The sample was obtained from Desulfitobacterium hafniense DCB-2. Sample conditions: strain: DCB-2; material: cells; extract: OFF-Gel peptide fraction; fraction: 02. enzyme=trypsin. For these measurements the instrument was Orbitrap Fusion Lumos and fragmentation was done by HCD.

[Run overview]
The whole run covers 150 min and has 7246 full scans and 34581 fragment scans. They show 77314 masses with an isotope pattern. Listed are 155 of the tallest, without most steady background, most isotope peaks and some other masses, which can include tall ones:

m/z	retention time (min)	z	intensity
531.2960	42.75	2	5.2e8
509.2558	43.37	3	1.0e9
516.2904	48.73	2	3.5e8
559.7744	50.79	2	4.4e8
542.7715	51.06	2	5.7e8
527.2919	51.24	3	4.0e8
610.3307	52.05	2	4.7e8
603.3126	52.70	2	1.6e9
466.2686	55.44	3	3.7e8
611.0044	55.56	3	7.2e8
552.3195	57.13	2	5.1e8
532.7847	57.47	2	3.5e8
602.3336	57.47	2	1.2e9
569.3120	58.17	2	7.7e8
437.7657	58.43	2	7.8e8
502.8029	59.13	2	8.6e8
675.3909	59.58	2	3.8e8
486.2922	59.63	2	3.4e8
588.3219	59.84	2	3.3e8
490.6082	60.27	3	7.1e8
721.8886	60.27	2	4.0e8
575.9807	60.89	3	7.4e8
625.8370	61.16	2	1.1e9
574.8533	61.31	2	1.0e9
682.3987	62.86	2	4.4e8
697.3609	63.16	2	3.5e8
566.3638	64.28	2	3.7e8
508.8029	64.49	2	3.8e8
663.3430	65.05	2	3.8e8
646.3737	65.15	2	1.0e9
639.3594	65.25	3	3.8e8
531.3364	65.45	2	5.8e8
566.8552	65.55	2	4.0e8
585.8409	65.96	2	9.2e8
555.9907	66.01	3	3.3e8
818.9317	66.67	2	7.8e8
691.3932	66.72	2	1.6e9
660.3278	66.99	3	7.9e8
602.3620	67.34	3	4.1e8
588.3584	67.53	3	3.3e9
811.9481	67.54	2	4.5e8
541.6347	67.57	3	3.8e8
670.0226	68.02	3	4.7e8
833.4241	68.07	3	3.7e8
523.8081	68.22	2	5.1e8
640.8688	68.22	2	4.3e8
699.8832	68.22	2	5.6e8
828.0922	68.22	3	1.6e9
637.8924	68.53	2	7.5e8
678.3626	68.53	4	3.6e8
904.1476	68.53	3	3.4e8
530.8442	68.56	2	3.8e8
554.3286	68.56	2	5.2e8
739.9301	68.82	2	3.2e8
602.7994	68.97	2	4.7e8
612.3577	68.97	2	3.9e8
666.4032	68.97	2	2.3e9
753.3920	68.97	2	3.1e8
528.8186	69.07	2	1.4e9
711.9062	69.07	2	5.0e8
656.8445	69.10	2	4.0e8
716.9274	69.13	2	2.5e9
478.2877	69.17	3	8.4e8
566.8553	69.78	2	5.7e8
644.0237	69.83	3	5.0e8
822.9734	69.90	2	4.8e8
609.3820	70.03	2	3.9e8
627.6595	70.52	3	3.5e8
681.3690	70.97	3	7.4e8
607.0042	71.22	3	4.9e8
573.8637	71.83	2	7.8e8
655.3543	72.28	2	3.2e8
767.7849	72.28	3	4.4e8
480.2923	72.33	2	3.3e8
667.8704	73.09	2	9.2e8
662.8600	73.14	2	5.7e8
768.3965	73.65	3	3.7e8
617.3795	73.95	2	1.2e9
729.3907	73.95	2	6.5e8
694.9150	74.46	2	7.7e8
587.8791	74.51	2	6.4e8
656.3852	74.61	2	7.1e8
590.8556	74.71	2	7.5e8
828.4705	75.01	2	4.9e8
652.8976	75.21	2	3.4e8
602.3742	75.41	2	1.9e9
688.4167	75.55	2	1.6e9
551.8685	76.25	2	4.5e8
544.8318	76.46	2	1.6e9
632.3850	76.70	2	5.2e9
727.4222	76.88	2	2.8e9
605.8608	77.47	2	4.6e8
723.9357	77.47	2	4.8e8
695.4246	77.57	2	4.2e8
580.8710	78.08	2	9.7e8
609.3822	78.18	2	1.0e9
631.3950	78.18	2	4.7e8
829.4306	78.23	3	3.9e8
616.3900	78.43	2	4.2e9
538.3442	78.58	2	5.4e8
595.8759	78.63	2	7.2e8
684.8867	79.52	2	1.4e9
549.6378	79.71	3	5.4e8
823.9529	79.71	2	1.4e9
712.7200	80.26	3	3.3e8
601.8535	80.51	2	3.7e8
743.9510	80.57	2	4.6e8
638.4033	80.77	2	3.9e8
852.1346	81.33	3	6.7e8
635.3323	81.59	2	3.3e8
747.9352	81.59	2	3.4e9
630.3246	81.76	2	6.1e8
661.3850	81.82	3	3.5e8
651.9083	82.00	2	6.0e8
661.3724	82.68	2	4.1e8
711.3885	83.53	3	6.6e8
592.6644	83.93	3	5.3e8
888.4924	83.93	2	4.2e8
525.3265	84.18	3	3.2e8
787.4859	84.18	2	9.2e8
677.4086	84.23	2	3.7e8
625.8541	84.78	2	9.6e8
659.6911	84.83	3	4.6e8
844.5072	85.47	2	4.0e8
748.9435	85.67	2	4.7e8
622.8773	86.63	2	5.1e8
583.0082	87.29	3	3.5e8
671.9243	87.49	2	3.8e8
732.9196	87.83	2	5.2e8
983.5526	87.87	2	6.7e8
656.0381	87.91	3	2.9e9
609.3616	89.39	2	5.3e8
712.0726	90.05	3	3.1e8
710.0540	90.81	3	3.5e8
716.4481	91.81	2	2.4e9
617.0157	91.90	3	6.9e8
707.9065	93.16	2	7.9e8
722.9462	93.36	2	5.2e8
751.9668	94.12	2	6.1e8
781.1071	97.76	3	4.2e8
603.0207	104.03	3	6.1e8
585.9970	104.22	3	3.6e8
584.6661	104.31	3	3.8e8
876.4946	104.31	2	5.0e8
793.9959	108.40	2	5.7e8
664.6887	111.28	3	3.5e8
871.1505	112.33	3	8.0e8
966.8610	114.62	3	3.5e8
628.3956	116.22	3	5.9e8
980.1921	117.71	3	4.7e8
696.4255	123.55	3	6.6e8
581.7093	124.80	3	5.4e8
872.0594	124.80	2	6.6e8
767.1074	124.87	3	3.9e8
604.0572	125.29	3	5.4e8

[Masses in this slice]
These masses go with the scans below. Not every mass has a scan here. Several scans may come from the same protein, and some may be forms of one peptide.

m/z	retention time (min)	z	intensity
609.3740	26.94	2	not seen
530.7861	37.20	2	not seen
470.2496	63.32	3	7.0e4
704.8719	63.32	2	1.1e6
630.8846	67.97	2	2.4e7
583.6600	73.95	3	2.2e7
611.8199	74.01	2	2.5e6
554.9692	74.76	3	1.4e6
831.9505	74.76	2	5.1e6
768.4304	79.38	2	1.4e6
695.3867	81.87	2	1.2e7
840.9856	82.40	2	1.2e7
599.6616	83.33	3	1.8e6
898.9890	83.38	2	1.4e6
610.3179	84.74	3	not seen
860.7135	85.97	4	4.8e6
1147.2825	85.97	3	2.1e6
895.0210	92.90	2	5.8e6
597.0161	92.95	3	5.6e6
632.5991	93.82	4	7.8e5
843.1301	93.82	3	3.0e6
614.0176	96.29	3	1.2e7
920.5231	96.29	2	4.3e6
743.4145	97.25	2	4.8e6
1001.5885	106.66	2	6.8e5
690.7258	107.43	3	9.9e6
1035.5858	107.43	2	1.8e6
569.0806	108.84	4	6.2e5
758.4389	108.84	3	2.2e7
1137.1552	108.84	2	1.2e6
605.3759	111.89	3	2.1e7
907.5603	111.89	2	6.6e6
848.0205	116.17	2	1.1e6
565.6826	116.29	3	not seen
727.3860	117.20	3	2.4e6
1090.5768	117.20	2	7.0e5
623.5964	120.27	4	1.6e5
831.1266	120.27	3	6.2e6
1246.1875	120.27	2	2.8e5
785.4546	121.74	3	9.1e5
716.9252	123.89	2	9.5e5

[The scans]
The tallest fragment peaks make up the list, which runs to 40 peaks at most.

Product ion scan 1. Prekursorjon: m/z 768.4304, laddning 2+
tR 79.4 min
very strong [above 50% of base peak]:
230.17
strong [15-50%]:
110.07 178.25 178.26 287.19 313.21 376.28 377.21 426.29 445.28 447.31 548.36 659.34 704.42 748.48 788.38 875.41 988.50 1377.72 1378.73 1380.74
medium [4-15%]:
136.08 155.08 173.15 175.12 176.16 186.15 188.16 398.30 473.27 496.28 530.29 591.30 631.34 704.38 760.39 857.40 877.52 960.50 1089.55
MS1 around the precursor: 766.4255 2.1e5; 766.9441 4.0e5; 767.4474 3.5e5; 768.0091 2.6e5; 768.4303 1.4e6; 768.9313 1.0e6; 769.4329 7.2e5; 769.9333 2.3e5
Candidates: {"(+229.16)-GWGEESITAK(+229.16)": 0.99}
Assignments: 230.17: intact tag; 287.19: b1; 376.28: y1; 445.28: a2; 447.31: y2; 473.27: b2; 530.29: b3; 548.36: y3; 631.34: a4; 659.34: b4; 748.48: y5; 760.39: a5; 788.38: b5; 857.40: b6-H2O; 875.41: b6; 877.52: y6; 960.50: a7; 988.50: b7; 1089.55: b8

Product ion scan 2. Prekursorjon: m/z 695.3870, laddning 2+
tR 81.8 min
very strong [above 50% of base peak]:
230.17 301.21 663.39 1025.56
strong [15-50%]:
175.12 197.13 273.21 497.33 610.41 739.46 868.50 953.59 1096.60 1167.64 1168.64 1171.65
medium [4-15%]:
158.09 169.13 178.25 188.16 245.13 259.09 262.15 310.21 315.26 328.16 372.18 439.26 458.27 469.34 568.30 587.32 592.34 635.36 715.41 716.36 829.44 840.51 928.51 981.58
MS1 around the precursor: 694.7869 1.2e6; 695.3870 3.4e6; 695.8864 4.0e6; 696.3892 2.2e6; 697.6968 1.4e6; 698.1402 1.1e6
Candidates: {"(+229.16)-APVIEEIM(+15.99)SR": 0.99}
Assignments: 158.09: y1-NH3; 175.12: y1; 230.17: intact tag; 245.13: y2-NH3; 262.15: y2; 273.21: a1; 301.21: b1; 310.21: int PVI; 372.18: int IEE; 439.26: int PVIE; 458.27: y4-CH4SO; 469.34: a3; 497.33: b3; 568.30: int PVIEE; 587.32: y5-CH4SO; 610.41: b4; 663.39: precursor-CH4SO^2+; 716.36: y6-CH4SO; 739.46: b5; 829.44: y7-CH4SO; 840.51: a6; 868.50: b6; 928.51: y8-CH4SO; 953.59: a7; 981.58: b7; 1025.56: y9-CH4SO

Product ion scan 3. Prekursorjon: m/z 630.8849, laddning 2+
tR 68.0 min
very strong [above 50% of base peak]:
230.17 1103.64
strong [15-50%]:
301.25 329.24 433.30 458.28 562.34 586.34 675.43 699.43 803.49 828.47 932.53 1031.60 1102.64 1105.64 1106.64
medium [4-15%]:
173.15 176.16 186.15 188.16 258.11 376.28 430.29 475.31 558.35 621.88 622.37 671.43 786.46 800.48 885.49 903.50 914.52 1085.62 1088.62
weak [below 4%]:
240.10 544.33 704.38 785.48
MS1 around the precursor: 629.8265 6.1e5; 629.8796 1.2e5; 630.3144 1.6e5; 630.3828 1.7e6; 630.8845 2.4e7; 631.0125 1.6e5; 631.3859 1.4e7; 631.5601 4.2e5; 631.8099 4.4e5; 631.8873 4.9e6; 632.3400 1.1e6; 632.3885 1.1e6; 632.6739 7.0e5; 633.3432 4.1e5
Candidates: {"(+229.16)-VEQIEGK(+229.16)": 0.99}
Assignments: 230.17: intact tag; 240.10: int EQ-H2O; 258.11: int EQ; 301.25: a1; 329.24: b1; 376.28: y1; 430.29: a2; 433.30: y2; 458.28: b2; 544.33: y3-H2O; 558.35: a3; 562.34: y3; 586.34: b3; 621.88: precursor-H2O^2+; 622.37: precursor-NH3^2+; 671.43: a4; 675.43: y4; 699.43: b4; 785.48: y5-H2O; 786.46: y5-NH3; 800.48: a5; 803.49: y5; 828.47: b5; 885.49: b6; 914.52: y6-H2O; 932.53: y6

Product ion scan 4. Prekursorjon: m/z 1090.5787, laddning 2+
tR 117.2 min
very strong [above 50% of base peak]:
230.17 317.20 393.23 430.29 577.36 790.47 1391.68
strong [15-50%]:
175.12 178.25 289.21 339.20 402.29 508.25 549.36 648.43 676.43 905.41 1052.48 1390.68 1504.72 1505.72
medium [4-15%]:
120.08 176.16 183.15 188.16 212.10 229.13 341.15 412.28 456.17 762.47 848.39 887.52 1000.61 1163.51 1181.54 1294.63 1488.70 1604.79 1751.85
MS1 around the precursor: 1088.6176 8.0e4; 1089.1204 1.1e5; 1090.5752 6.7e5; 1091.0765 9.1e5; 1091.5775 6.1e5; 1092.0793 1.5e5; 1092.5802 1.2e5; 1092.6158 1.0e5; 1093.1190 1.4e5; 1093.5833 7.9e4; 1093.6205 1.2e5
Candidates: {"(+229.16)-SIFVNPLQFGPNEDFAR": 0.99}
Assignments: 120.08: Imm-F; 175.12: y1; 212.10: int NP; 229.13: y2-NH3; 230.17: intact tag; 289.21: a1; 317.20: b1; 339.20: int PLQ; 341.15: int PNE; 393.23: y3; 402.29: a2; 412.28: b2-H2O; 430.29: b2; 456.17: int PNED; 508.25: y4; 549.36: a3; 577.36: b3; 648.43: a4; 676.43: b4; 762.47: a5; 790.47: b5; 848.39: y7; 887.52: b6; 905.41: y8; 1000.61: b7; 1052.48: y9; 1163.51: y10-NH3; 1390.68: y12; 1504.72: y13

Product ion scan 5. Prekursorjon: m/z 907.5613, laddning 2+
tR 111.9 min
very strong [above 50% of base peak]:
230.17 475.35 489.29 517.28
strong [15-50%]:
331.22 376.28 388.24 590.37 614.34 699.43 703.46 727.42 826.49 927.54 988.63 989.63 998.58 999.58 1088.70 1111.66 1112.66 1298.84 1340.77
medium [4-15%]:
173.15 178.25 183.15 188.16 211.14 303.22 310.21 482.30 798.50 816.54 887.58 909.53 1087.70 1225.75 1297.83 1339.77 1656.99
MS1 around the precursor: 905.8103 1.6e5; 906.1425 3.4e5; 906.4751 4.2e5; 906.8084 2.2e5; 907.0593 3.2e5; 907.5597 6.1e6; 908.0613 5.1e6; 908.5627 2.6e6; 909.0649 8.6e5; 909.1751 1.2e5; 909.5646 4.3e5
Candidates: {"(+229.16)-TGEPIVTALIDVK(+229.16)": 0.99}
Assignments: 183.15: int PI-CO; 211.14: int PI; 230.17: intact tag; 303.22: a1; 310.21: int PIV; 331.22: b1; 376.28: y1; 388.24: b2; 475.35: y2; 482.30: int PIVTA; 489.29: a3; 517.28: b3; 590.37: y3; 614.34: b4; 699.43: a5; 703.46: y4; 727.42: b5; 798.50: a6; 816.54: y5; 826.49: b6; 887.58: y6; 909.53: b7-H2O; 927.54: b7; 988.63: y7; 989.63: y7 isotope; 998.58: b8; 999.58: b8 isotope; 1087.70: y8; 1111.66: b9; 1297.83: y10; 1339.77: b11

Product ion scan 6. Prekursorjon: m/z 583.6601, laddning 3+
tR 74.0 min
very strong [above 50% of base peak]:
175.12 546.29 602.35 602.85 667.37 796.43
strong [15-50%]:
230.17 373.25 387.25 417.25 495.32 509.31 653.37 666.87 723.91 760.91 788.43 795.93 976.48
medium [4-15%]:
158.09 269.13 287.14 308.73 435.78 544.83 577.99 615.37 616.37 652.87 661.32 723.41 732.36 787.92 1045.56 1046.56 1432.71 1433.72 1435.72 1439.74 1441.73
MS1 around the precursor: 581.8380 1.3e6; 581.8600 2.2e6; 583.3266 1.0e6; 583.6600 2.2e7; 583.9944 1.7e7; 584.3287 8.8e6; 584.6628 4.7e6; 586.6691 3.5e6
Candidates: {"(+229.16)-GK(+229.16)EPFADELER": 0.99}
Assignments: 158.09: y1-NH3; 175.12: y1; 230.17: intact tag; 287.14: y2-NH3; 387.25: b3^2+; 417.25: y3; 435.78: b4^2+; 509.31: b5^2+; 544.83: b6^2+; 546.29: y4; 602.35: b7^2+; 602.85: b7^2+ isotope; 661.32: y5; 666.87: b8^2+; 667.37: b8^2+ isotope; 723.41: b9^2+; 732.36: y6; 976.48: y8

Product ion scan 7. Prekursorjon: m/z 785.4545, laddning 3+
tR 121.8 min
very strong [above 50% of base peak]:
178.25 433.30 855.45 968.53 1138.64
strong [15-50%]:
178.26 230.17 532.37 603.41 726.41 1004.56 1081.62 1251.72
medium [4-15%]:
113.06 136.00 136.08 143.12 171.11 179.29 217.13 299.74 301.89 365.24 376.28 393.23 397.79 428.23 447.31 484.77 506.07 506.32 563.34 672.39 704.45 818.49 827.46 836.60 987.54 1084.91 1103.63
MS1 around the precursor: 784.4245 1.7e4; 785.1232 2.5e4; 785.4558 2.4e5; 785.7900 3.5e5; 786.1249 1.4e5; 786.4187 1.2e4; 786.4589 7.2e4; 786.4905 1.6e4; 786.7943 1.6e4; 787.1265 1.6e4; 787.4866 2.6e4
Candidates: {"(+229.16)-YLGYEILGIVGENTAVGK(+229.16)": 0.99}
Assignments: 136.08: Imm-Y; 143.12: int LG-CO; 171.11: int LG; 230.17: intact tag; 365.24: a1; 376.28: y1; 393.23: b1; 433.30: y2; 506.32: b2; 532.37: y3; 563.34: b3; 603.41: y4; 704.45: y5; 726.41: b4; 818.49: y6; 827.46: a5; 855.45: b5; 968.53: b6; 987.54: y8-NH3; 1004.56: y8; 1081.62: b7; 1103.63: y9; 1138.64: b8; 1251.72: b9

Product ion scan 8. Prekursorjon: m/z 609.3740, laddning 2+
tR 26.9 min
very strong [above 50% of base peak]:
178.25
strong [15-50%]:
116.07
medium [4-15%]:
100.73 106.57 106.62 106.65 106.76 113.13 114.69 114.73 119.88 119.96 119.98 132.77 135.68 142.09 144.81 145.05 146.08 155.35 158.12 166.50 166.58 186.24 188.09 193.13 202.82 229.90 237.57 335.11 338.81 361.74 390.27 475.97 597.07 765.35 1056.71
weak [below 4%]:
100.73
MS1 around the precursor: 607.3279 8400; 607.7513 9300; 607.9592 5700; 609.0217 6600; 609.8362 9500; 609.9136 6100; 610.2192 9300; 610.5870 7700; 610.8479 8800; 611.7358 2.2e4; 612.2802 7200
Candidates: none found

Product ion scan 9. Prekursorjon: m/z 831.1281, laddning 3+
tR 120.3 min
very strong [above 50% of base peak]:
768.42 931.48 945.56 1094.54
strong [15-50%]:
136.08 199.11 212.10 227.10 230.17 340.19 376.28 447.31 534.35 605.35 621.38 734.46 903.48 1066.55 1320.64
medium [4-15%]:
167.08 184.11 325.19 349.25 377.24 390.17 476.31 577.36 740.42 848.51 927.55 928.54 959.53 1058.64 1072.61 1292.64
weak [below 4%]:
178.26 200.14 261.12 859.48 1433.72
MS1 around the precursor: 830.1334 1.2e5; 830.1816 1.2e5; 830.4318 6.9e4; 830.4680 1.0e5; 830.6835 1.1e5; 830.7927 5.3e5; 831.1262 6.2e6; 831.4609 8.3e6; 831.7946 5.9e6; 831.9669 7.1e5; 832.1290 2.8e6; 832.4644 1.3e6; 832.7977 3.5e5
Candidates: {"(+229.16)-FVEYYYPELLPNLSSAK(+229.16)": 0.99}
Assignments: 136.08: Imm-Y; 184.11: int PN-CO; 199.11: int PE-CO; 212.10: int PN; 227.10: int PE; 230.17: intact tag; 261.12: int YP; 325.19: int LPN; 340.19: int PEL; 349.25: a1; 376.28: y1; 377.24: b1; 390.17: int YPE; 447.31: y2; 476.31: b2; 534.35: y3; 577.36: a3; 605.35: b3; 621.38: y4; 734.46: y5; 740.42: a4; 768.42: b4; 848.51: y6; 903.48: a5; 927.55: y7-H2O; 928.54: y7-NH3; 931.48: b5; 945.56: y7; 1058.64: y8; 1066.55: a6; 1094.54: b6; 1292.64: a8; 1320.64: b8; 1433.72: b9

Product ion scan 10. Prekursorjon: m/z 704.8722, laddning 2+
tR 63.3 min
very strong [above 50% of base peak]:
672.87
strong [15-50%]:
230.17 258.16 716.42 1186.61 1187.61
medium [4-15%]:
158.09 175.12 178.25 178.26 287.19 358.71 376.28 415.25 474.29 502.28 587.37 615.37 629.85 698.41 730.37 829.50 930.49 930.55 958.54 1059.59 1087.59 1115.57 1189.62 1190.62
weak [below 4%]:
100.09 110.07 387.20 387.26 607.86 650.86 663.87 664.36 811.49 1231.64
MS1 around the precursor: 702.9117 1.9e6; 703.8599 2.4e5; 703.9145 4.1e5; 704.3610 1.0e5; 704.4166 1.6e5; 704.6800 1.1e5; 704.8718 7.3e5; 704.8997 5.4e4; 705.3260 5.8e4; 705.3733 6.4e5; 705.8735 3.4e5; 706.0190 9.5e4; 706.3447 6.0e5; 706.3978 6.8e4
Candidates: {"(+229.16)-GQSITLEEM(+15.99)R": 0.99}
Assignments: 158.09: y1-NH3; 175.12: y1; 230.17: intact tag; 258.16: y2-CH4SO; 287.19: b1; 387.20: y3-CH4SO; 387.26: a2; 415.25: b2; 474.29: a3; 502.28: b3; 587.37: a4; 615.37: b4; 672.87: precursor-CH4SO^2+; 698.41: b5-H2O; 716.42: b5; 730.37: y6-CH4SO; 811.49: b6-H2O; 829.50: b6; 930.49: y8-CH4SO; 930.55: a7; 958.54: b7; 1059.59: a8; 1087.59: b8

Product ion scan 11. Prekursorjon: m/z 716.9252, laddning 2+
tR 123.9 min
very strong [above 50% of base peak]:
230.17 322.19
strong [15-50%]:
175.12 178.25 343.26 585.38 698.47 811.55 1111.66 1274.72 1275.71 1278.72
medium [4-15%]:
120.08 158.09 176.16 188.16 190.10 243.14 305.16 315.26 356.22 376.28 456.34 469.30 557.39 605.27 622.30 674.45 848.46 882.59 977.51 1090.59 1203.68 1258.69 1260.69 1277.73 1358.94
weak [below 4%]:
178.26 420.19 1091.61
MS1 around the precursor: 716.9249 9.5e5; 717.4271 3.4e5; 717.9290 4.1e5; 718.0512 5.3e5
Candidates: {"(+229.16)-LLELIANDFR": 0.99}
Assignments: 120.08: Imm-F; 158.09: y1-NH3; 175.12: y1; 230.17: intact tag; 243.14: int LE; 305.16: y2-NH3; 315.26: a1; 322.19: y2; 343.26: b1; 356.22: int LEL; 420.19: y3-NH3; 456.34: b2; 469.30: int LELI; 557.39: a3; 585.38: b3; 605.27: y5-NH3; 622.30: y5; 698.47: b4; 811.55: b5; 848.46: y7; 882.59: b6; 977.51: y8; 1090.59: y9; 1111.66: b8

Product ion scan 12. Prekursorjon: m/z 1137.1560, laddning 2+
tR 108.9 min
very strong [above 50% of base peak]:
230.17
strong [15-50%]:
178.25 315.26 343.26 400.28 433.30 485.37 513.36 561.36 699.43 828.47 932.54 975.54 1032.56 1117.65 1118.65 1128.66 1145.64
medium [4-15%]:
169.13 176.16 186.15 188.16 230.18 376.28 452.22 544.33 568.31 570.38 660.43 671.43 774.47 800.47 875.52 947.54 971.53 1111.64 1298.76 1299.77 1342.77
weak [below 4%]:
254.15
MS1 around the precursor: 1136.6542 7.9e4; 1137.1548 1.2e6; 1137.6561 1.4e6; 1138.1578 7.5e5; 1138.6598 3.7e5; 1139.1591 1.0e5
Candidates: {"(+229.16)-IGLGEEFGLPVGTNVQGK(+229.16)": 0.99}
Assignments: 230.17: intact tag; 254.15: int PVG; 315.26: a1; 343.26: b1; 376.28: y1; 400.28: b2; 433.30: y2; 485.37: a3; 513.36: b3; 544.33: y3-NH3; 561.36: y3; 568.31: int PVGTNV; 570.38: b4; 660.43: y4; 671.43: a5; 699.43: b5; 774.47: y5; 800.47: a6; 828.47: b6; 875.52: y6; 932.54: y7; 947.54: a7; 975.54: b7; 1032.56: b8; 1111.64: y9-NH3; 1117.65: a9; 1118.65: a9 isotope; 1128.66: y9; 1145.64: b9; 1298.76: y11; 1299.77: y11 isotope

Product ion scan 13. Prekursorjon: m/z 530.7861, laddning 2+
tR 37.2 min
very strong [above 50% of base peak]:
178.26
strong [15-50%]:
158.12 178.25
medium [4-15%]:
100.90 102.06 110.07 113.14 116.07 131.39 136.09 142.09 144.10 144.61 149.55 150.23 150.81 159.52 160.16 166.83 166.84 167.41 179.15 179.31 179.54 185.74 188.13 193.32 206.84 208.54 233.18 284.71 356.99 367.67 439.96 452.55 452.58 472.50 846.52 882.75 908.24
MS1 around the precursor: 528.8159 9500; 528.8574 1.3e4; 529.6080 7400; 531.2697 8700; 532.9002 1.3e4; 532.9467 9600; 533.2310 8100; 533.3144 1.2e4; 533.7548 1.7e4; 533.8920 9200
Candidates: unidentified

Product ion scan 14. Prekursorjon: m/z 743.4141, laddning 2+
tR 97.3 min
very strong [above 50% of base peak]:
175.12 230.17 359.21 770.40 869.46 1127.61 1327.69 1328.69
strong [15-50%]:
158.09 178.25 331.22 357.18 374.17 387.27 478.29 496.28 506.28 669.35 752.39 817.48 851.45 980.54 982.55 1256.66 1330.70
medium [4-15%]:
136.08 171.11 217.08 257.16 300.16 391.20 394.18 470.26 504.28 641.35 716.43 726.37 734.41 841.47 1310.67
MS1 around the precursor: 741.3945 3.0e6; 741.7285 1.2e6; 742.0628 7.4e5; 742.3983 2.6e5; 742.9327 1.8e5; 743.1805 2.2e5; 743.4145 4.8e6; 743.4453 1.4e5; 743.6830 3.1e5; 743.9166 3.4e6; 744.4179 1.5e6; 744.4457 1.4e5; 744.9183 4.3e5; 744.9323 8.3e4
Candidates: {"(+229.16)-EFYTVIISER": 0.99}
Assignments: 136.08: Imm-Y; 158.09: y1-NH3; 175.12: y1; 217.08: int SE; 230.17: intact tag; 331.22: a1; 359.21: b1; 374.17: y3-NH3; 391.20: y3; 478.29: a2; 504.28: y4; 506.28: b2; 641.35: a3; 669.35: b3; 716.43: y6; 734.41: precursor-H2O^2+; 752.39: b4-H2O; 770.40: b4; 817.48: y7; 841.47: a5; 851.45: b5-H2O; 869.46: b5; 980.54: y8; 982.55: b6; 1127.61: y9

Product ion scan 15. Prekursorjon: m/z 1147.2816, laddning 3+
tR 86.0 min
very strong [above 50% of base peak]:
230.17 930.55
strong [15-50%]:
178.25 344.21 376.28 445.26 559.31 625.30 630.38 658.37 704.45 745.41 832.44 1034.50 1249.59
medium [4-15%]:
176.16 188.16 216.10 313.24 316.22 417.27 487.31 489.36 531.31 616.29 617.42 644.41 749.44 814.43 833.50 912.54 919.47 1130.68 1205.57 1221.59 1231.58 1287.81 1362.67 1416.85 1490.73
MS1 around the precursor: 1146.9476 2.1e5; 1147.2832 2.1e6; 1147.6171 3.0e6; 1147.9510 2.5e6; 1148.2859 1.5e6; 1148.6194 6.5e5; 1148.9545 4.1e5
Candidates: {"(+229.16)-NTNVSSSDNTLQAAEYVEK(+229.16)PESQLK(+229.16)": 0.99}
Assignments: 216.10: int TN; 230.17: intact tag; 316.22: a1; 344.21: b1; 376.28: y1; 417.27: a2; 445.26: b2; 487.31: int EK(+229.16); 489.36: y2; 531.31: a3; 559.31: b3; 617.42: y3; 630.38: a4; 644.41: y7^2+; 658.37: b4; 704.45: y4; 745.41: b5; 749.44: int YVEK(+229.16); 814.43: b6-H2O; 832.44: b6; 833.50: y5; 912.54: y6-H2O; 919.47: b7; 930.55: y6; 1034.50: b8; 1221.59: a10; 1231.58: b10-H2O; 1249.59: b10; 1287.81: y7; 1362.67: b11; 1416.85: y8; 1490.73: b12

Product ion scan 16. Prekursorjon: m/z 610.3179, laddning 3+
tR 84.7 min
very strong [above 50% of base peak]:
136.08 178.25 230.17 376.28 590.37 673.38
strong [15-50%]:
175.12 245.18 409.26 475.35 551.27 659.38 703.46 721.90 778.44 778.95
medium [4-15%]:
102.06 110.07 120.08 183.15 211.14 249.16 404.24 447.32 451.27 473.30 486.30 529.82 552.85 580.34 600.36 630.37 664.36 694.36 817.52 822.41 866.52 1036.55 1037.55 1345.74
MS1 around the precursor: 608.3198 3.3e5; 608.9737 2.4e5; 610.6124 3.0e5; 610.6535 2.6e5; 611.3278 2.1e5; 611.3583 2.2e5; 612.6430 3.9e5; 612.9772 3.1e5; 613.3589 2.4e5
Candidates: {"(+229.16)-SSM(+15.99)LETLQQDYIR": 0.99}
Assignments: 102.06: Imm-E; 136.08: Imm-Y; 175.12: y1; 230.17: intact tag; 404.24: b2; 451.27: y3; 551.27: b3; 600.36: b4-CH4SO; 664.36: b4; 694.36: y5; 822.41: y6; 1036.55: y8; 1037.55: y8 isotope

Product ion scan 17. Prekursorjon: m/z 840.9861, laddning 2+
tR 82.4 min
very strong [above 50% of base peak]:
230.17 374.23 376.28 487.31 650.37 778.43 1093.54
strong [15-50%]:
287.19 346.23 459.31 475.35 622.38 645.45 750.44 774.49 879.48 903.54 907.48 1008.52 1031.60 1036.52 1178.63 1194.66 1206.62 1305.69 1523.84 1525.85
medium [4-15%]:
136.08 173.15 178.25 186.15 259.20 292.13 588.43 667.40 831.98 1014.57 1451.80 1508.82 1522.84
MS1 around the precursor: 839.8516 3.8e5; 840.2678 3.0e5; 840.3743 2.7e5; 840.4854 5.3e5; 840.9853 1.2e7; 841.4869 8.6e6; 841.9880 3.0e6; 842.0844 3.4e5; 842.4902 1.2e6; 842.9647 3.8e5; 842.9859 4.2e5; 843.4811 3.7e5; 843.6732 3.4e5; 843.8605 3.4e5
Candidates: no reliable match

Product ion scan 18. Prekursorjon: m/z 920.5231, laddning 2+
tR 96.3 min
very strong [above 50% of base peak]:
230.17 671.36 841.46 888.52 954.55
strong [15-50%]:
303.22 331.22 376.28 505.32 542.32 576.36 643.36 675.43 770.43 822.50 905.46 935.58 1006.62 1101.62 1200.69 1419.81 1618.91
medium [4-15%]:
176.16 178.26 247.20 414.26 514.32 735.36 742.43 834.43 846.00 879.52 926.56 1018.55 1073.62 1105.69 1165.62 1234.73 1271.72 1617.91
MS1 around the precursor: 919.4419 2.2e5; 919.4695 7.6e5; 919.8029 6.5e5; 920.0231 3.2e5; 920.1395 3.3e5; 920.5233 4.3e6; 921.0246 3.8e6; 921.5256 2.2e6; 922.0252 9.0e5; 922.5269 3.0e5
Candidates: {"(+229.16)-TM(+15.99)QEVALFVAEK(+229.16)": 0.99}
Assignments: 230.17: intact tag; 303.22: a1; 331.22: b1; 376.28: y1; 414.26: b2-CH4SO; 505.32: y2; 542.32: b3-CH4SO; 576.36: y3; 671.36: b4-CH4SO; 675.43: y4; 735.36: b4; 770.43: b5-CH4SO; 822.50: y5; 834.43: b5; 841.46: b6-CH4SO; 888.52: precursor-CH4SO^2+; 905.46: b6; 935.58: y6; 954.55: b7-CH4SO; 1006.62: y7; 1018.55: b7; 1101.62: b8-CH4SO; 1105.69: y8; 1165.62: b8; 1200.69: b9-CH4SO; 1234.73: y9; 1271.72: b10-CH4SO

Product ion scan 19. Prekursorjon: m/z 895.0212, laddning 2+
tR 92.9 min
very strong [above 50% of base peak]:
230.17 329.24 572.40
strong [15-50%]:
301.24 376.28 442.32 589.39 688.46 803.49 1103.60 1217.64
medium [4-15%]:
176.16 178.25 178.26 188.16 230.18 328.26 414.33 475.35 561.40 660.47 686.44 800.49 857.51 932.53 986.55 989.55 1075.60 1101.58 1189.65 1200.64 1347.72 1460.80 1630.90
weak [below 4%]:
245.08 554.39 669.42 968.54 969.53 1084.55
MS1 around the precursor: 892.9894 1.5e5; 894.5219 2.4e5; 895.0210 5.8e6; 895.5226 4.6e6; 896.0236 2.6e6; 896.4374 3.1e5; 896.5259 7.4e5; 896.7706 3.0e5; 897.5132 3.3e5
Candidates: {"(+229.16)-VIFVDEGNNPVK(+229.16)": 0.99}
Assignments: 230.17: intact tag; 245.08: int DE; 301.24: a1; 329.24: b1; 376.28: y1; 414.33: a2; 442.32: b2; 475.35: y2; 554.39: y3-H2O; 561.40: a3; 572.40: y3; 589.39: b3; 660.47: a4; 669.42: y4-NH3; 686.44: y4; 688.46: b4; 800.49: y5; 803.49: b5; 857.51: y6; 932.53: b6; 968.54: y7-H2O; 969.53: y7-NH3; 986.55: y7; 989.55: b7; 1075.60: a8; 1084.55: y8-NH3; 1101.58: y8; 1103.60: b8; 1189.65: a9; 1200.64: y9; 1217.64: b9; 1347.72: y10; 1460.80: y11

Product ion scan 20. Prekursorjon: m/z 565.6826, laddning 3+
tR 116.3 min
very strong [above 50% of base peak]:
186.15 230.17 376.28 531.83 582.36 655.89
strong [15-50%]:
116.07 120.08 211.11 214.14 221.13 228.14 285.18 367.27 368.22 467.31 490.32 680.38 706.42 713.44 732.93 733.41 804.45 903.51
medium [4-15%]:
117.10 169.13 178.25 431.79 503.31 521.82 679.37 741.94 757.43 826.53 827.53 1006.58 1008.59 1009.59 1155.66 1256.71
Candidates: {"(+229.16)-VSSPLLILEEPIR": 0.90}
Assignments: 230.17: intact tag; 503.31: b3; 713.44: b5; 826.53: b6; 827.53: b6 isotope

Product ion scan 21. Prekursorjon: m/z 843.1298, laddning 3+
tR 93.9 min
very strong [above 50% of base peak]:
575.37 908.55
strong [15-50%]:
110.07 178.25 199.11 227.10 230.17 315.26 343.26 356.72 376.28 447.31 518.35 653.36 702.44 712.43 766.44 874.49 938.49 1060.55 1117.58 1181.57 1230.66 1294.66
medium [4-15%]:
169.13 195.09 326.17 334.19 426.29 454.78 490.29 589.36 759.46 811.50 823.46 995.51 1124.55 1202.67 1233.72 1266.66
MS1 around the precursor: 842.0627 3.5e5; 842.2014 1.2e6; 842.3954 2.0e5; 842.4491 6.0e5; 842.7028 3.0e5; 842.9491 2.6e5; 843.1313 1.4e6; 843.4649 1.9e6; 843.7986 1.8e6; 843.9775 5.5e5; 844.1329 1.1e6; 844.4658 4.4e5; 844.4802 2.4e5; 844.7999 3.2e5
Candidates: {"(+229.16)-IM(+15.99)YLGDGEGLPEVPVHGAAK(+229.16)": 0.99}
Assignments: 110.07: Imm-H; 195.09: int HG; 199.11: int PE-CO; 227.10: int PE; 230.17: intact tag; 315.26: a1; 326.17: int PEV; 334.19: int PVH; 343.26: b1; 356.72: y5^2+; 376.28: y1; 426.29: b2-CH4SO; 447.31: y2; 454.78: y7^2+; 490.29: b2; 518.35: y3; 575.37: y4; 589.36: b3-CH4SO; 653.36: b3; 702.44: b4-CH4SO; 712.43: y5; 759.46: b5-CH4SO; 766.44: b4; 811.50: y6; 823.46: b5; 874.49: b6-CH4SO; 908.55: y7; 938.49: b6; 995.51: b7; 1060.55: b8-CH4SO; 1117.58: b9-CH4SO; 1124.55: b8; 1181.57: b9; 1230.66: b10-CH4SO; 1233.72: y10; 1266.66: a10; 1294.66: b10

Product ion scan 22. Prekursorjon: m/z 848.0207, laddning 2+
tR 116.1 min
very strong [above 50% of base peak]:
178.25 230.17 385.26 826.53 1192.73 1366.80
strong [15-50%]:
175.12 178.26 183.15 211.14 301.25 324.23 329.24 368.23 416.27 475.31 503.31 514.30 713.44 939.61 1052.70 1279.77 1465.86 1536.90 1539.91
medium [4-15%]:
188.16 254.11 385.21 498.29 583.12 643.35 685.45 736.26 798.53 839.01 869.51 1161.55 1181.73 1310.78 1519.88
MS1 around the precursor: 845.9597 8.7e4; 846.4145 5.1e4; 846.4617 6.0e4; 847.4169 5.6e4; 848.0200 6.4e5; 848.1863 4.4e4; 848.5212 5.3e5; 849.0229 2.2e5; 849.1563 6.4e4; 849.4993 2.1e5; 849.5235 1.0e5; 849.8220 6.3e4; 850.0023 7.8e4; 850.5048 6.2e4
Same neutral mass as scan 20, at another charge and at about the same time. Shared peaks include scan 20's b3, b5 and b6.
Candidates: {"(+229.16)-VSSPLLILEEPIR": 0.99}
Assignments: 175.12: y1; 183.15: int PL-CO; 211.14: int PL; 230.17: intact tag; 301.25: a1; 324.23: int PLL; 329.24: b1; 368.23: y3-NH3; 385.21: int SSPL; 385.26: y3; 416.27: b2; 475.31: a3; 503.31: b3; 514.30: y4; 643.35: y5; 685.45: a5; 713.44: b5; 798.53: a6; 826.53: b6; 839.01: precursor-H2O^2+; 869.51: y7; 939.61: b7; 1052.70: b8; 1181.73: b9; 1192.73: y10; 1279.77: y11; 1310.78: b10; 1366.80: y12

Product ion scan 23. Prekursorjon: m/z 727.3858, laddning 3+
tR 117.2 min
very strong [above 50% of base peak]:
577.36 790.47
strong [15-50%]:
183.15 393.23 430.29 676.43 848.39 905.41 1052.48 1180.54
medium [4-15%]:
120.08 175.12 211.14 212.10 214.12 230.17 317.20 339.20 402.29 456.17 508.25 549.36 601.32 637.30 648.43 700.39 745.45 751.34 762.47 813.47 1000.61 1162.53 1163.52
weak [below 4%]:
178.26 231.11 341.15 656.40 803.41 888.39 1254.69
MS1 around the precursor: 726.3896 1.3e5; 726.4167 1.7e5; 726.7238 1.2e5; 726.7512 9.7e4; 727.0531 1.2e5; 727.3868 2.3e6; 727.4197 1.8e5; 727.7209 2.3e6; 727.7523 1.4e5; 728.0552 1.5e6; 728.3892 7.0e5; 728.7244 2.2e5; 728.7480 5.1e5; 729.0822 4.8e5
The same neutral mass as scan 4, in a different charge state and at about the same time. The peaks in common include that scan's b5, b7, y1, y3, y4, y7, y8 and y9.
Candidates: {"(+229.16)-SIFVNPLQFGPNEDFAR": 0.99}
Assignments: 120.08: Imm-F; 175.12: y1; 183.15: int PL-CO; 211.14: int PL; 212.10: int NP; 214.12: int VN; 230.17: intact tag; 317.20: b1; 339.20: int PLQ; 341.15: int PNE; 393.23: y3; 402.29: a2; 430.29: b2; 456.17: int PNED; 508.25: y4; 549.36: a3; 577.36: b3; 637.30: y5; 648.43: a4; 676.43: b4; 751.34: y6; 762.47: a5; 790.47: b5; 848.39: y7; 888.39: y8-NH3; 905.41: y8; 1000.61: b7; 1052.48: y9; 1162.53: y10-H2O; 1163.52: y10-NH3; 1180.54: y10

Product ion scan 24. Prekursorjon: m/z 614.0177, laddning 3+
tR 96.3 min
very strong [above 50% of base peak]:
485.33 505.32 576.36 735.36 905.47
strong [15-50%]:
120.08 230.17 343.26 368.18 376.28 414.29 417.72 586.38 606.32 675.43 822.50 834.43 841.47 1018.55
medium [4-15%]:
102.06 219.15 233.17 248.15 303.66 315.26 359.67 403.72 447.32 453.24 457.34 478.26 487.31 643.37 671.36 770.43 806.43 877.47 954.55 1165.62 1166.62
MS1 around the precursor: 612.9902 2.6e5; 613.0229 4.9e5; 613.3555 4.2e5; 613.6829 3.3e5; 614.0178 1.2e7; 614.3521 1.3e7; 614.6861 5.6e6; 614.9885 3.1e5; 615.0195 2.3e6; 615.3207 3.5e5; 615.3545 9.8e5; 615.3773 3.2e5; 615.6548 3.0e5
Same neutral mass as scan 18, in a different charge state and at about the same time. The peaks in common include that scan's b6, b7, b8, y1, y2, y3, y4 and y5.
Candidates: {"(+229.16)-TM(+15.99)QEVALFVAEK(+229.16)": 0.99}
Assignments: 102.06: Imm-E; 120.08: Imm-F; 230.17: intact tag; 376.28: y1; 478.26: b2; 487.31: y2-H2O; 505.32: y2; 576.36: y3; 606.32: b3; 671.36: b4-CH4SO; 675.43: y4; 735.36: b4; 770.43: b5-CH4SO; 806.43: a5; 822.50: y5; 834.43: b5; 841.47: b6-CH4SO; 877.47: a6; 905.47: b6; 954.55: b7-CH4SO; 1018.55: b7; 1165.62: b8; 1166.62: b8 isotope

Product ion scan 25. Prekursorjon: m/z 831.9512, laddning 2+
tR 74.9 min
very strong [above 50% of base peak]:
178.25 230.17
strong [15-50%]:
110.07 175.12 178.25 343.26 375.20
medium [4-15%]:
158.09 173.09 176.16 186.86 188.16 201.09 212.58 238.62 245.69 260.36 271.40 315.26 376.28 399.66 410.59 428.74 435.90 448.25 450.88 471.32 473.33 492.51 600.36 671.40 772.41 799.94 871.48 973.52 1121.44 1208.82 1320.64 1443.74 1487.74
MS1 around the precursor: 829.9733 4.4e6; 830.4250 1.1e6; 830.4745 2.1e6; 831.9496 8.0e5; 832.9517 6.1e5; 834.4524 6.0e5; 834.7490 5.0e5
Candidates: {"(+229.16)-LQEASNTIETATR": 0.99}
Assignments: 158.09: y1-NH3; 175.12: y1; 230.17: intact tag; 315.26: a1; 343.26: b1; 448.25: y4; 471.32: b2; 600.36: b3; 671.40: b4; 973.52: b7; 1320.64: y12

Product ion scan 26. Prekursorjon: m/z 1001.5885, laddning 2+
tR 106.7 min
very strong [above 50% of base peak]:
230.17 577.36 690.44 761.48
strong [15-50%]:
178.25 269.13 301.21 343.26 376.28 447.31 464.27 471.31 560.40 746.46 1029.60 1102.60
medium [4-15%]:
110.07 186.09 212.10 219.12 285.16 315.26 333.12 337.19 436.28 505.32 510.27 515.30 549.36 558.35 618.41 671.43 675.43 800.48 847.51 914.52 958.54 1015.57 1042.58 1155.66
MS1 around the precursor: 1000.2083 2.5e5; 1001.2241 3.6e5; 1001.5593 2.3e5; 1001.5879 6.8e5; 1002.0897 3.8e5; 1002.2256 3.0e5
Candidates: {"(+229.16)-LQSLENQITQLEK(+229.16)": 0.99}
Assignments: 230.17: intact tag; 315.26: a1; 343.26: b1; 376.28: y1; 471.31: b2; 505.32: y2; 558.35: b3; 618.41: y3; 671.43: b4; 746.46: y4; 800.48: b5; 847.51: y5; 914.52: b6; 1042.58: b7; 1155.66: b8

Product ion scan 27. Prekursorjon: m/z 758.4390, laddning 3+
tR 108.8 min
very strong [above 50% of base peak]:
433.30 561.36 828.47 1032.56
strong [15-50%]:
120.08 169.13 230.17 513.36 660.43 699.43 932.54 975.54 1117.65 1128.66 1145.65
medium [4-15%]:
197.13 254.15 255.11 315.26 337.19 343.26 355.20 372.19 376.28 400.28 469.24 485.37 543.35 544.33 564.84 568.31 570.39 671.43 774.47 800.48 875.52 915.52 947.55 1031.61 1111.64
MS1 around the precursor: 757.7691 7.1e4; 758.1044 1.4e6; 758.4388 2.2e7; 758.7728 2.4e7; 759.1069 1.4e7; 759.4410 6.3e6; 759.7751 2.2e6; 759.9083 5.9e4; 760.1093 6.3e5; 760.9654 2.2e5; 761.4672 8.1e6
Same neutral mass as scan 12, at another charge and at about the same time. Recurring here: that scan's y1, y2, y3, y4, y5, y6, y7 and y9.
Candidates: {"(+229.16)-IGLGEEFGLPVGTNVQGK(+229.16)": 0.99}
Assignments: 120.08: Imm-F; 169.13: int PV-CO; 197.13: int PV; 230.17: intact tag; 254.15: int PVG; 315.26: a1; 343.26: b1; 355.20: int PVGT; 372.19: int VGTN; 376.28: y1; 400.28: b2; 433.30: y2; 469.24: int PVGTN; 485.37: a3; 513.36: b3; 543.35: y3-H2O; 544.33: y3-NH3; 561.36: y3; 564.84: y9^2+; 568.31: int PVGTNV; 570.39: b4; 660.43: y4; 671.43: a5; 699.43: b5; 774.47: y5; 800.48: a6; 828.47: b6; 875.52: y6; 915.52: y7-NH3; 932.54: y7; 947.55: a7; 975.54: b7; 1031.61: y8; 1032.56: b8; 1111.64: y9-NH3; 1117.65: a9; 1128.66: y9; 1145.65: b9

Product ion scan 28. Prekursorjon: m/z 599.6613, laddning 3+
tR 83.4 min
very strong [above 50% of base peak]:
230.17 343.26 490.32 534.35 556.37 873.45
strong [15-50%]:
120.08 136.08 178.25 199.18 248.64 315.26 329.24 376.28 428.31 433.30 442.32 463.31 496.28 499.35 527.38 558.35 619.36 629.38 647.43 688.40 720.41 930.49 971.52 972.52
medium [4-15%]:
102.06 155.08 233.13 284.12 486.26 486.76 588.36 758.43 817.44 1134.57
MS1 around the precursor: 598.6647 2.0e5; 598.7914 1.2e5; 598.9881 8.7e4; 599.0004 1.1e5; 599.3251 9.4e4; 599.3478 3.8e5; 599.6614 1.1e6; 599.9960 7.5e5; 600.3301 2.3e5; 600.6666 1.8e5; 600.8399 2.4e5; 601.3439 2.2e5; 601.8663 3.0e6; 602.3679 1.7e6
Candidates: {"(+229.16)-VVVAC(+57.02)GDFTEGGK(+229.16)": 0.99}
Assignments: 102.06: Imm-E; 120.08: Imm-F; 230.17: intact tag; 329.24: b1; 376.28: y1; 428.31: b2; 433.30: y2; 490.32: y3; 527.38: b3; 619.36: y4; 720.41: y5; 930.49: b7

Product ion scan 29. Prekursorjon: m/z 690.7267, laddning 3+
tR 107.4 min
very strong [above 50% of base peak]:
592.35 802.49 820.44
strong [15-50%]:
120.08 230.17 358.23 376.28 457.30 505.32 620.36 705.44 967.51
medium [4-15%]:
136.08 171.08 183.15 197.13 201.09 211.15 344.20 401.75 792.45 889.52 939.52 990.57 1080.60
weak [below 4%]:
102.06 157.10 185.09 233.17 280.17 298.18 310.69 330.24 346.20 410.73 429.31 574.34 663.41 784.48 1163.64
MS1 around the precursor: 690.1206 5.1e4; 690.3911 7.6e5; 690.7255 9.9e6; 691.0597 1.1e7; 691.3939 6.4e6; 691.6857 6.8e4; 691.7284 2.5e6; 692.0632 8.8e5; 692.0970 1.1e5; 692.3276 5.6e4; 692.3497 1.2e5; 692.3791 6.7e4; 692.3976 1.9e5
Candidates: {"(+229.16)-QVYAEFLTSPLSEK(+229.16)": 0.99}
Assignments: 102.06: Imm-E; 120.08: Imm-F; 136.08: Imm-Y; 157.10: int SP-CO; 183.15: int PL-CO; 185.09: int SP; 201.09: int AE; 211.15: int PL; 230.17: intact tag; 280.17: int SPL-H2O; 298.18: int SPL; 330.24: a1; 358.23: b1; 376.28: y1; 401.75: y5^2+; 429.31: a2; 457.30: b2; 505.32: y2; 574.34: y3-H2O; 592.35: y3; 620.36: b3; 705.44: y4; 784.48: y5-H2O; 792.45: a5; 802.49: y5; 820.44: b5; 889.52: y6; 939.52: a6; 967.51: b6; 990.57: y7; 1080.60: b7; 1163.64: b8-H2O

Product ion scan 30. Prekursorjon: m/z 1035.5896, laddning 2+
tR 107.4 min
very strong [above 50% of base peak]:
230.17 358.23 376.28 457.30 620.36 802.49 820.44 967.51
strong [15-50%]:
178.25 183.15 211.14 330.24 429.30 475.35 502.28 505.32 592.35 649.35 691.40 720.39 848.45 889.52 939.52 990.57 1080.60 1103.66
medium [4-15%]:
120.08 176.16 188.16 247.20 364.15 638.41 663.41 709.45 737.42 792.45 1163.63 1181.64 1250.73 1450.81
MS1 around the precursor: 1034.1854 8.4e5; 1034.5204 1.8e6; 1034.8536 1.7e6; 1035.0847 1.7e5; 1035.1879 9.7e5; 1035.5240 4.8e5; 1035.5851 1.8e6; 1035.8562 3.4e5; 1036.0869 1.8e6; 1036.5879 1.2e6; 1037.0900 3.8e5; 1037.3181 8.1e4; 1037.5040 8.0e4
The same neutral mass as scan 29, at another charge and at about the same time. The peaks in common include that scan's b6, b7, y1, y2, y3, y5, y6 and y7.
Candidates: {"(+229.16)-QVYAEFLTSPLSEK(+229.16)": 0.99}
Assignments: 120.08: Imm-F; 183.15: int PL-CO; 211.14: int PL; 230.17: intact tag; 330.24: a1; 358.23: b1; 364.15: int YAE; 376.28: y1; 429.30: a2; 457.30: b2; 505.32: y2; 592.35: y3; 620.36: b3; 663.41: a4; 691.40: b4; 792.45: a5; 802.49: y5; 820.44: b5; 889.52: y6; 939.52: a6; 967.51: b6; 990.57: y7; 1080.60: b7; 1103.66: y8; 1163.63: b8-H2O; 1181.64: b8; 1250.73: y9; 1450.81: y11

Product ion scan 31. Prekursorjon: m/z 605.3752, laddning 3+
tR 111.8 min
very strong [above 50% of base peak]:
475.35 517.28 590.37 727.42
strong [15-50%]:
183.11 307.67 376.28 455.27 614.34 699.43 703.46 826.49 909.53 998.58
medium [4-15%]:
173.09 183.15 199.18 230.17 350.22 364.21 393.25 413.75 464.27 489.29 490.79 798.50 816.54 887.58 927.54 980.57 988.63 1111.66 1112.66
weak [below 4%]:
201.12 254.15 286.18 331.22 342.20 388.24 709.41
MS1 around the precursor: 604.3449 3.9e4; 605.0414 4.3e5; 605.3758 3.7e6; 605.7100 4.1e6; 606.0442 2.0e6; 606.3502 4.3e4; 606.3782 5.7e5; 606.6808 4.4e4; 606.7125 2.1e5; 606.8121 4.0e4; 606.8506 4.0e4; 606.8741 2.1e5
The same neutral mass as scan 5, at another charge and at about the same time. Shared peaks include that scan's b9, y1, y2, y3, y4, y5, y6 and y7.
Candidates: {"(+229.16)-TGEPIVTALIDVK(+229.16)": 0.99}
Assignments: 173.09: int TA; 183.11: int VT-H2O; 201.12: int VT; 230.17: intact tag; 286.18: int TAL; 331.22: b1; 342.20: int LID; 376.28: y1; 388.24: b2; 475.35: y2; 489.29: a3; 517.28: b3; 590.37: y3; 614.34: b4; 699.43: a5; 703.46: y4; 709.41: b5-H2O; 727.42: b5; 798.50: a6; 816.54: y5; 826.49: b6; 887.58: y6; 909.53: b7-H2O; 927.54: b7; 980.57: b8-H2O; 988.63: y7; 998.58: b8; 1111.66: b9; 1112.66: b9 isotope

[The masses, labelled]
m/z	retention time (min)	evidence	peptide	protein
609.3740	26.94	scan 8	not assigned	-
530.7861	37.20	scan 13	not assigned	-
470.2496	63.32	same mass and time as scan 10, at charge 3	(+229.16)-GQSITLEEM(+15.99)R	DUF4179 domain-containing protein (B8FSU2)
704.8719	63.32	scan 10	(+229.16)-GQSITLEEM(+15.99)R	DUF4179 domain-containing protein (B8FSU2)
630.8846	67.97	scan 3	(+229.16)-VEQIEGK(+229.16)	panC
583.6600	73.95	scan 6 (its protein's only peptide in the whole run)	(+229.16)-GK(+229.16)EPFADELER	Flagellar protein (B8FTQ5) (rests on one peptide)
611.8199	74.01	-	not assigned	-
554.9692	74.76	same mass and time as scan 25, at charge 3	(+229.16)-LQEASNTIETATR	Recombinase RmuC (B8G1J7)
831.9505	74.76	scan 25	(+229.16)-LQEASNTIETATR	Recombinase RmuC (B8G1J7)
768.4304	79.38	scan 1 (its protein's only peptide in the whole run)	(+229.16)-GWGEESITAK(+229.16)	Dhaf_3740 (or a close relative) (rests on one peptide)
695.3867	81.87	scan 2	(+229.16)-APVIEEIM(+15.99)SR	Binding-protein-dependent transport systems inner membrane component (B8G1Z8)
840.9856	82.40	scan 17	not assigned	-
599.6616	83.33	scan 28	(+229.16)-VVVAC(+57.02)GDFTEGGK(+229.16)	HipA-like C-terminal domain-containing protein (B8G0K5)
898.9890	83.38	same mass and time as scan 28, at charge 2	(+229.16)-VVVAC(+57.02)GDFTEGGK(+229.16)	HipA-like C-terminal domain-containing protein (B8G0K5)
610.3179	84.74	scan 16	(+229.16)-SSM(+15.99)LETLQQDYIR	Binding-protein-dependent transport systems inner membrane component (B8G1Z8)
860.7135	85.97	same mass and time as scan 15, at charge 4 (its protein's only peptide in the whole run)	(+229.16)-NTNVSSSDNTLQAAEYVEK(+229.16)PESQLK(+229.16)	Binding-protein-dependent transport systems inner membrane component (B8G1Z9) (rests on one peptide)
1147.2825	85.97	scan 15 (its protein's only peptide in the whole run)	(+229.16)-NTNVSSSDNTLQAAEYVEK(+229.16)PESQLK(+229.16)	Binding-protein-dependent transport systems inner membrane component (B8G1Z9) (rests on one peptide)
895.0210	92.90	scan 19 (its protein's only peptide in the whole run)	(+229.16)-VIFVDEGNNPVK(+229.16)	panD (rests on one peptide)
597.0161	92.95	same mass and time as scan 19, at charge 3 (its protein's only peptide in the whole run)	(+229.16)-VIFVDEGNNPVK(+229.16)	panD (rests on one peptide)
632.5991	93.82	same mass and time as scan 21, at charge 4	(+229.16)-IM(+15.99)YLGDGEGLPEVPVHGAAK(+229.16)	nuoN
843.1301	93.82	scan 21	(+229.16)-IM(+15.99)YLGDGEGLPEVPVHGAAK(+229.16)	nuoN
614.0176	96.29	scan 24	(+229.16)-TM(+15.99)QEVALFVAEK(+229.16)	Transcriptional regulator, AsnC family (B8FTJ8)
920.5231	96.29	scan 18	(+229.16)-TM(+15.99)QEVALFVAEK(+229.16)	Transcriptional regulator, AsnC family (B8FTJ8)
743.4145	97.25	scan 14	(+229.16)-EFYTVIISER	HipA-like C-terminal domain-containing protein (B8G0K5)
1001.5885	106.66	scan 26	(+229.16)-LQSLENQITQLEK(+229.16)	Recombinase RmuC (B8G1J7)
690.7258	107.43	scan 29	(+229.16)-QVYAEFLTSPLSEK(+229.16)	Hydrogenase, Fe-only (B8FXM1)
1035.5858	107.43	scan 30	(+229.16)-QVYAEFLTSPLSEK(+229.16)	Hydrogenase, Fe-only (B8FXM1)
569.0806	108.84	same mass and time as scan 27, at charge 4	(+229.16)-IGLGEEFGLPVGTNVQGK(+229.16)	Hydrogenase, Fe-only (B8FXM1)
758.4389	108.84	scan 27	(+229.16)-IGLGEEFGLPVGTNVQGK(+229.16)	Hydrogenase, Fe-only (B8FXM1)
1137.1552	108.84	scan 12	(+229.16)-IGLGEEFGLPVGTNVQGK(+229.16)	Hydrogenase, Fe-only (B8FXM1)
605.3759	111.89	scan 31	(+229.16)-TGEPIVTALIDVK(+229.16)	Transcriptional regulator, AsnC family (B8FTJ8)
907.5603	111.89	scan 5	(+229.16)-TGEPIVTALIDVK(+229.16)	Transcriptional regulator, AsnC family (B8FTJ8)
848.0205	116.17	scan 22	(+229.16)-VSSPLLILEEPIR	DUF4179 domain-containing protein (B8FSU2)
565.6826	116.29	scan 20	(+229.16)-VSSPLLILEEPIR	DUF4179 domain-containing protein (B8FSU2)
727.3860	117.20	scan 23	(+229.16)-SIFVNPLQFGPNEDFAR	panC
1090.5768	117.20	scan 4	(+229.16)-SIFVNPLQFGPNEDFAR	panC
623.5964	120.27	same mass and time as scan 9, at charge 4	(+229.16)-FVEYYYPELLPNLSSAK(+229.16)	Hydrogenase, Fe-only (B8FXM1)
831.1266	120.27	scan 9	(+229.16)-FVEYYYPELLPNLSSAK(+229.16)	Hydrogenase, Fe-only (B8FXM1)
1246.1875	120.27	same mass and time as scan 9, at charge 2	(+229.16)-FVEYYYPELLPNLSSAK(+229.16)	Hydrogenase, Fe-only (B8FXM1)
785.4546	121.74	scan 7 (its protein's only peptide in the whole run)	(+229.16)-YLGYEILGIVGENTAVGK(+229.16)	Undecaprenyl-phosphate glucose phosphotransferase (B8FWH9) (rests on one peptide)
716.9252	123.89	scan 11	(+229.16)-LLELIANDFR	Transcriptional regulator, AsnC family (B8FTJ8)

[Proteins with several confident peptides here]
- Scans 2 and 16: 2 peptides of Binding-protein-dependent transport systems inner membrane component (Dhaf_0454, B8G1Z8). These scans cover residues 85-94 and 222-234 of its 335 residues.
- Scans 3, 4 and 23: 2 peptides of Pantothenate synthetase (panC, B8FZE0). These scans cover residues 54-70 and 253-259 of its 282 residues.
- Scans 5, 11, 18, 24 and 31: 3 peptides of Transcriptional regulator, AsnC family (Dhaf_2404, B8FTJ8). These scans cover residues 9-18, 60-72 and 114-125 of its 165 residues.
- Scans 9, 12, 27, 29 and 30: 3 peptides of Hydrogenase, Fe-only (Dhaf_4621, B8FXM1). These scans cover residues 160-177, 233-249 and 486-499 of its 527 residues.
- Scans 10, 20 and 22: 2 peptides of DUF4179 domain-containing protein (Dhaf_2272, B8FSU2). These scans cover residues 272-281 and 456-468 of its 474 residues.
- Scans 14 and 28: 2 peptides of HipA-like C-terminal domain-containing protein (Dhaf_4948, B8G0K5). These scans cover residues 86-98 and 271-280 of its 314 residues.
- Scans 25 and 26: 2 peptides of Recombinase RmuC (Dhaf_3231, B8G1J7). These scans cover residues 42-54 and 407-419 of its 449 residues.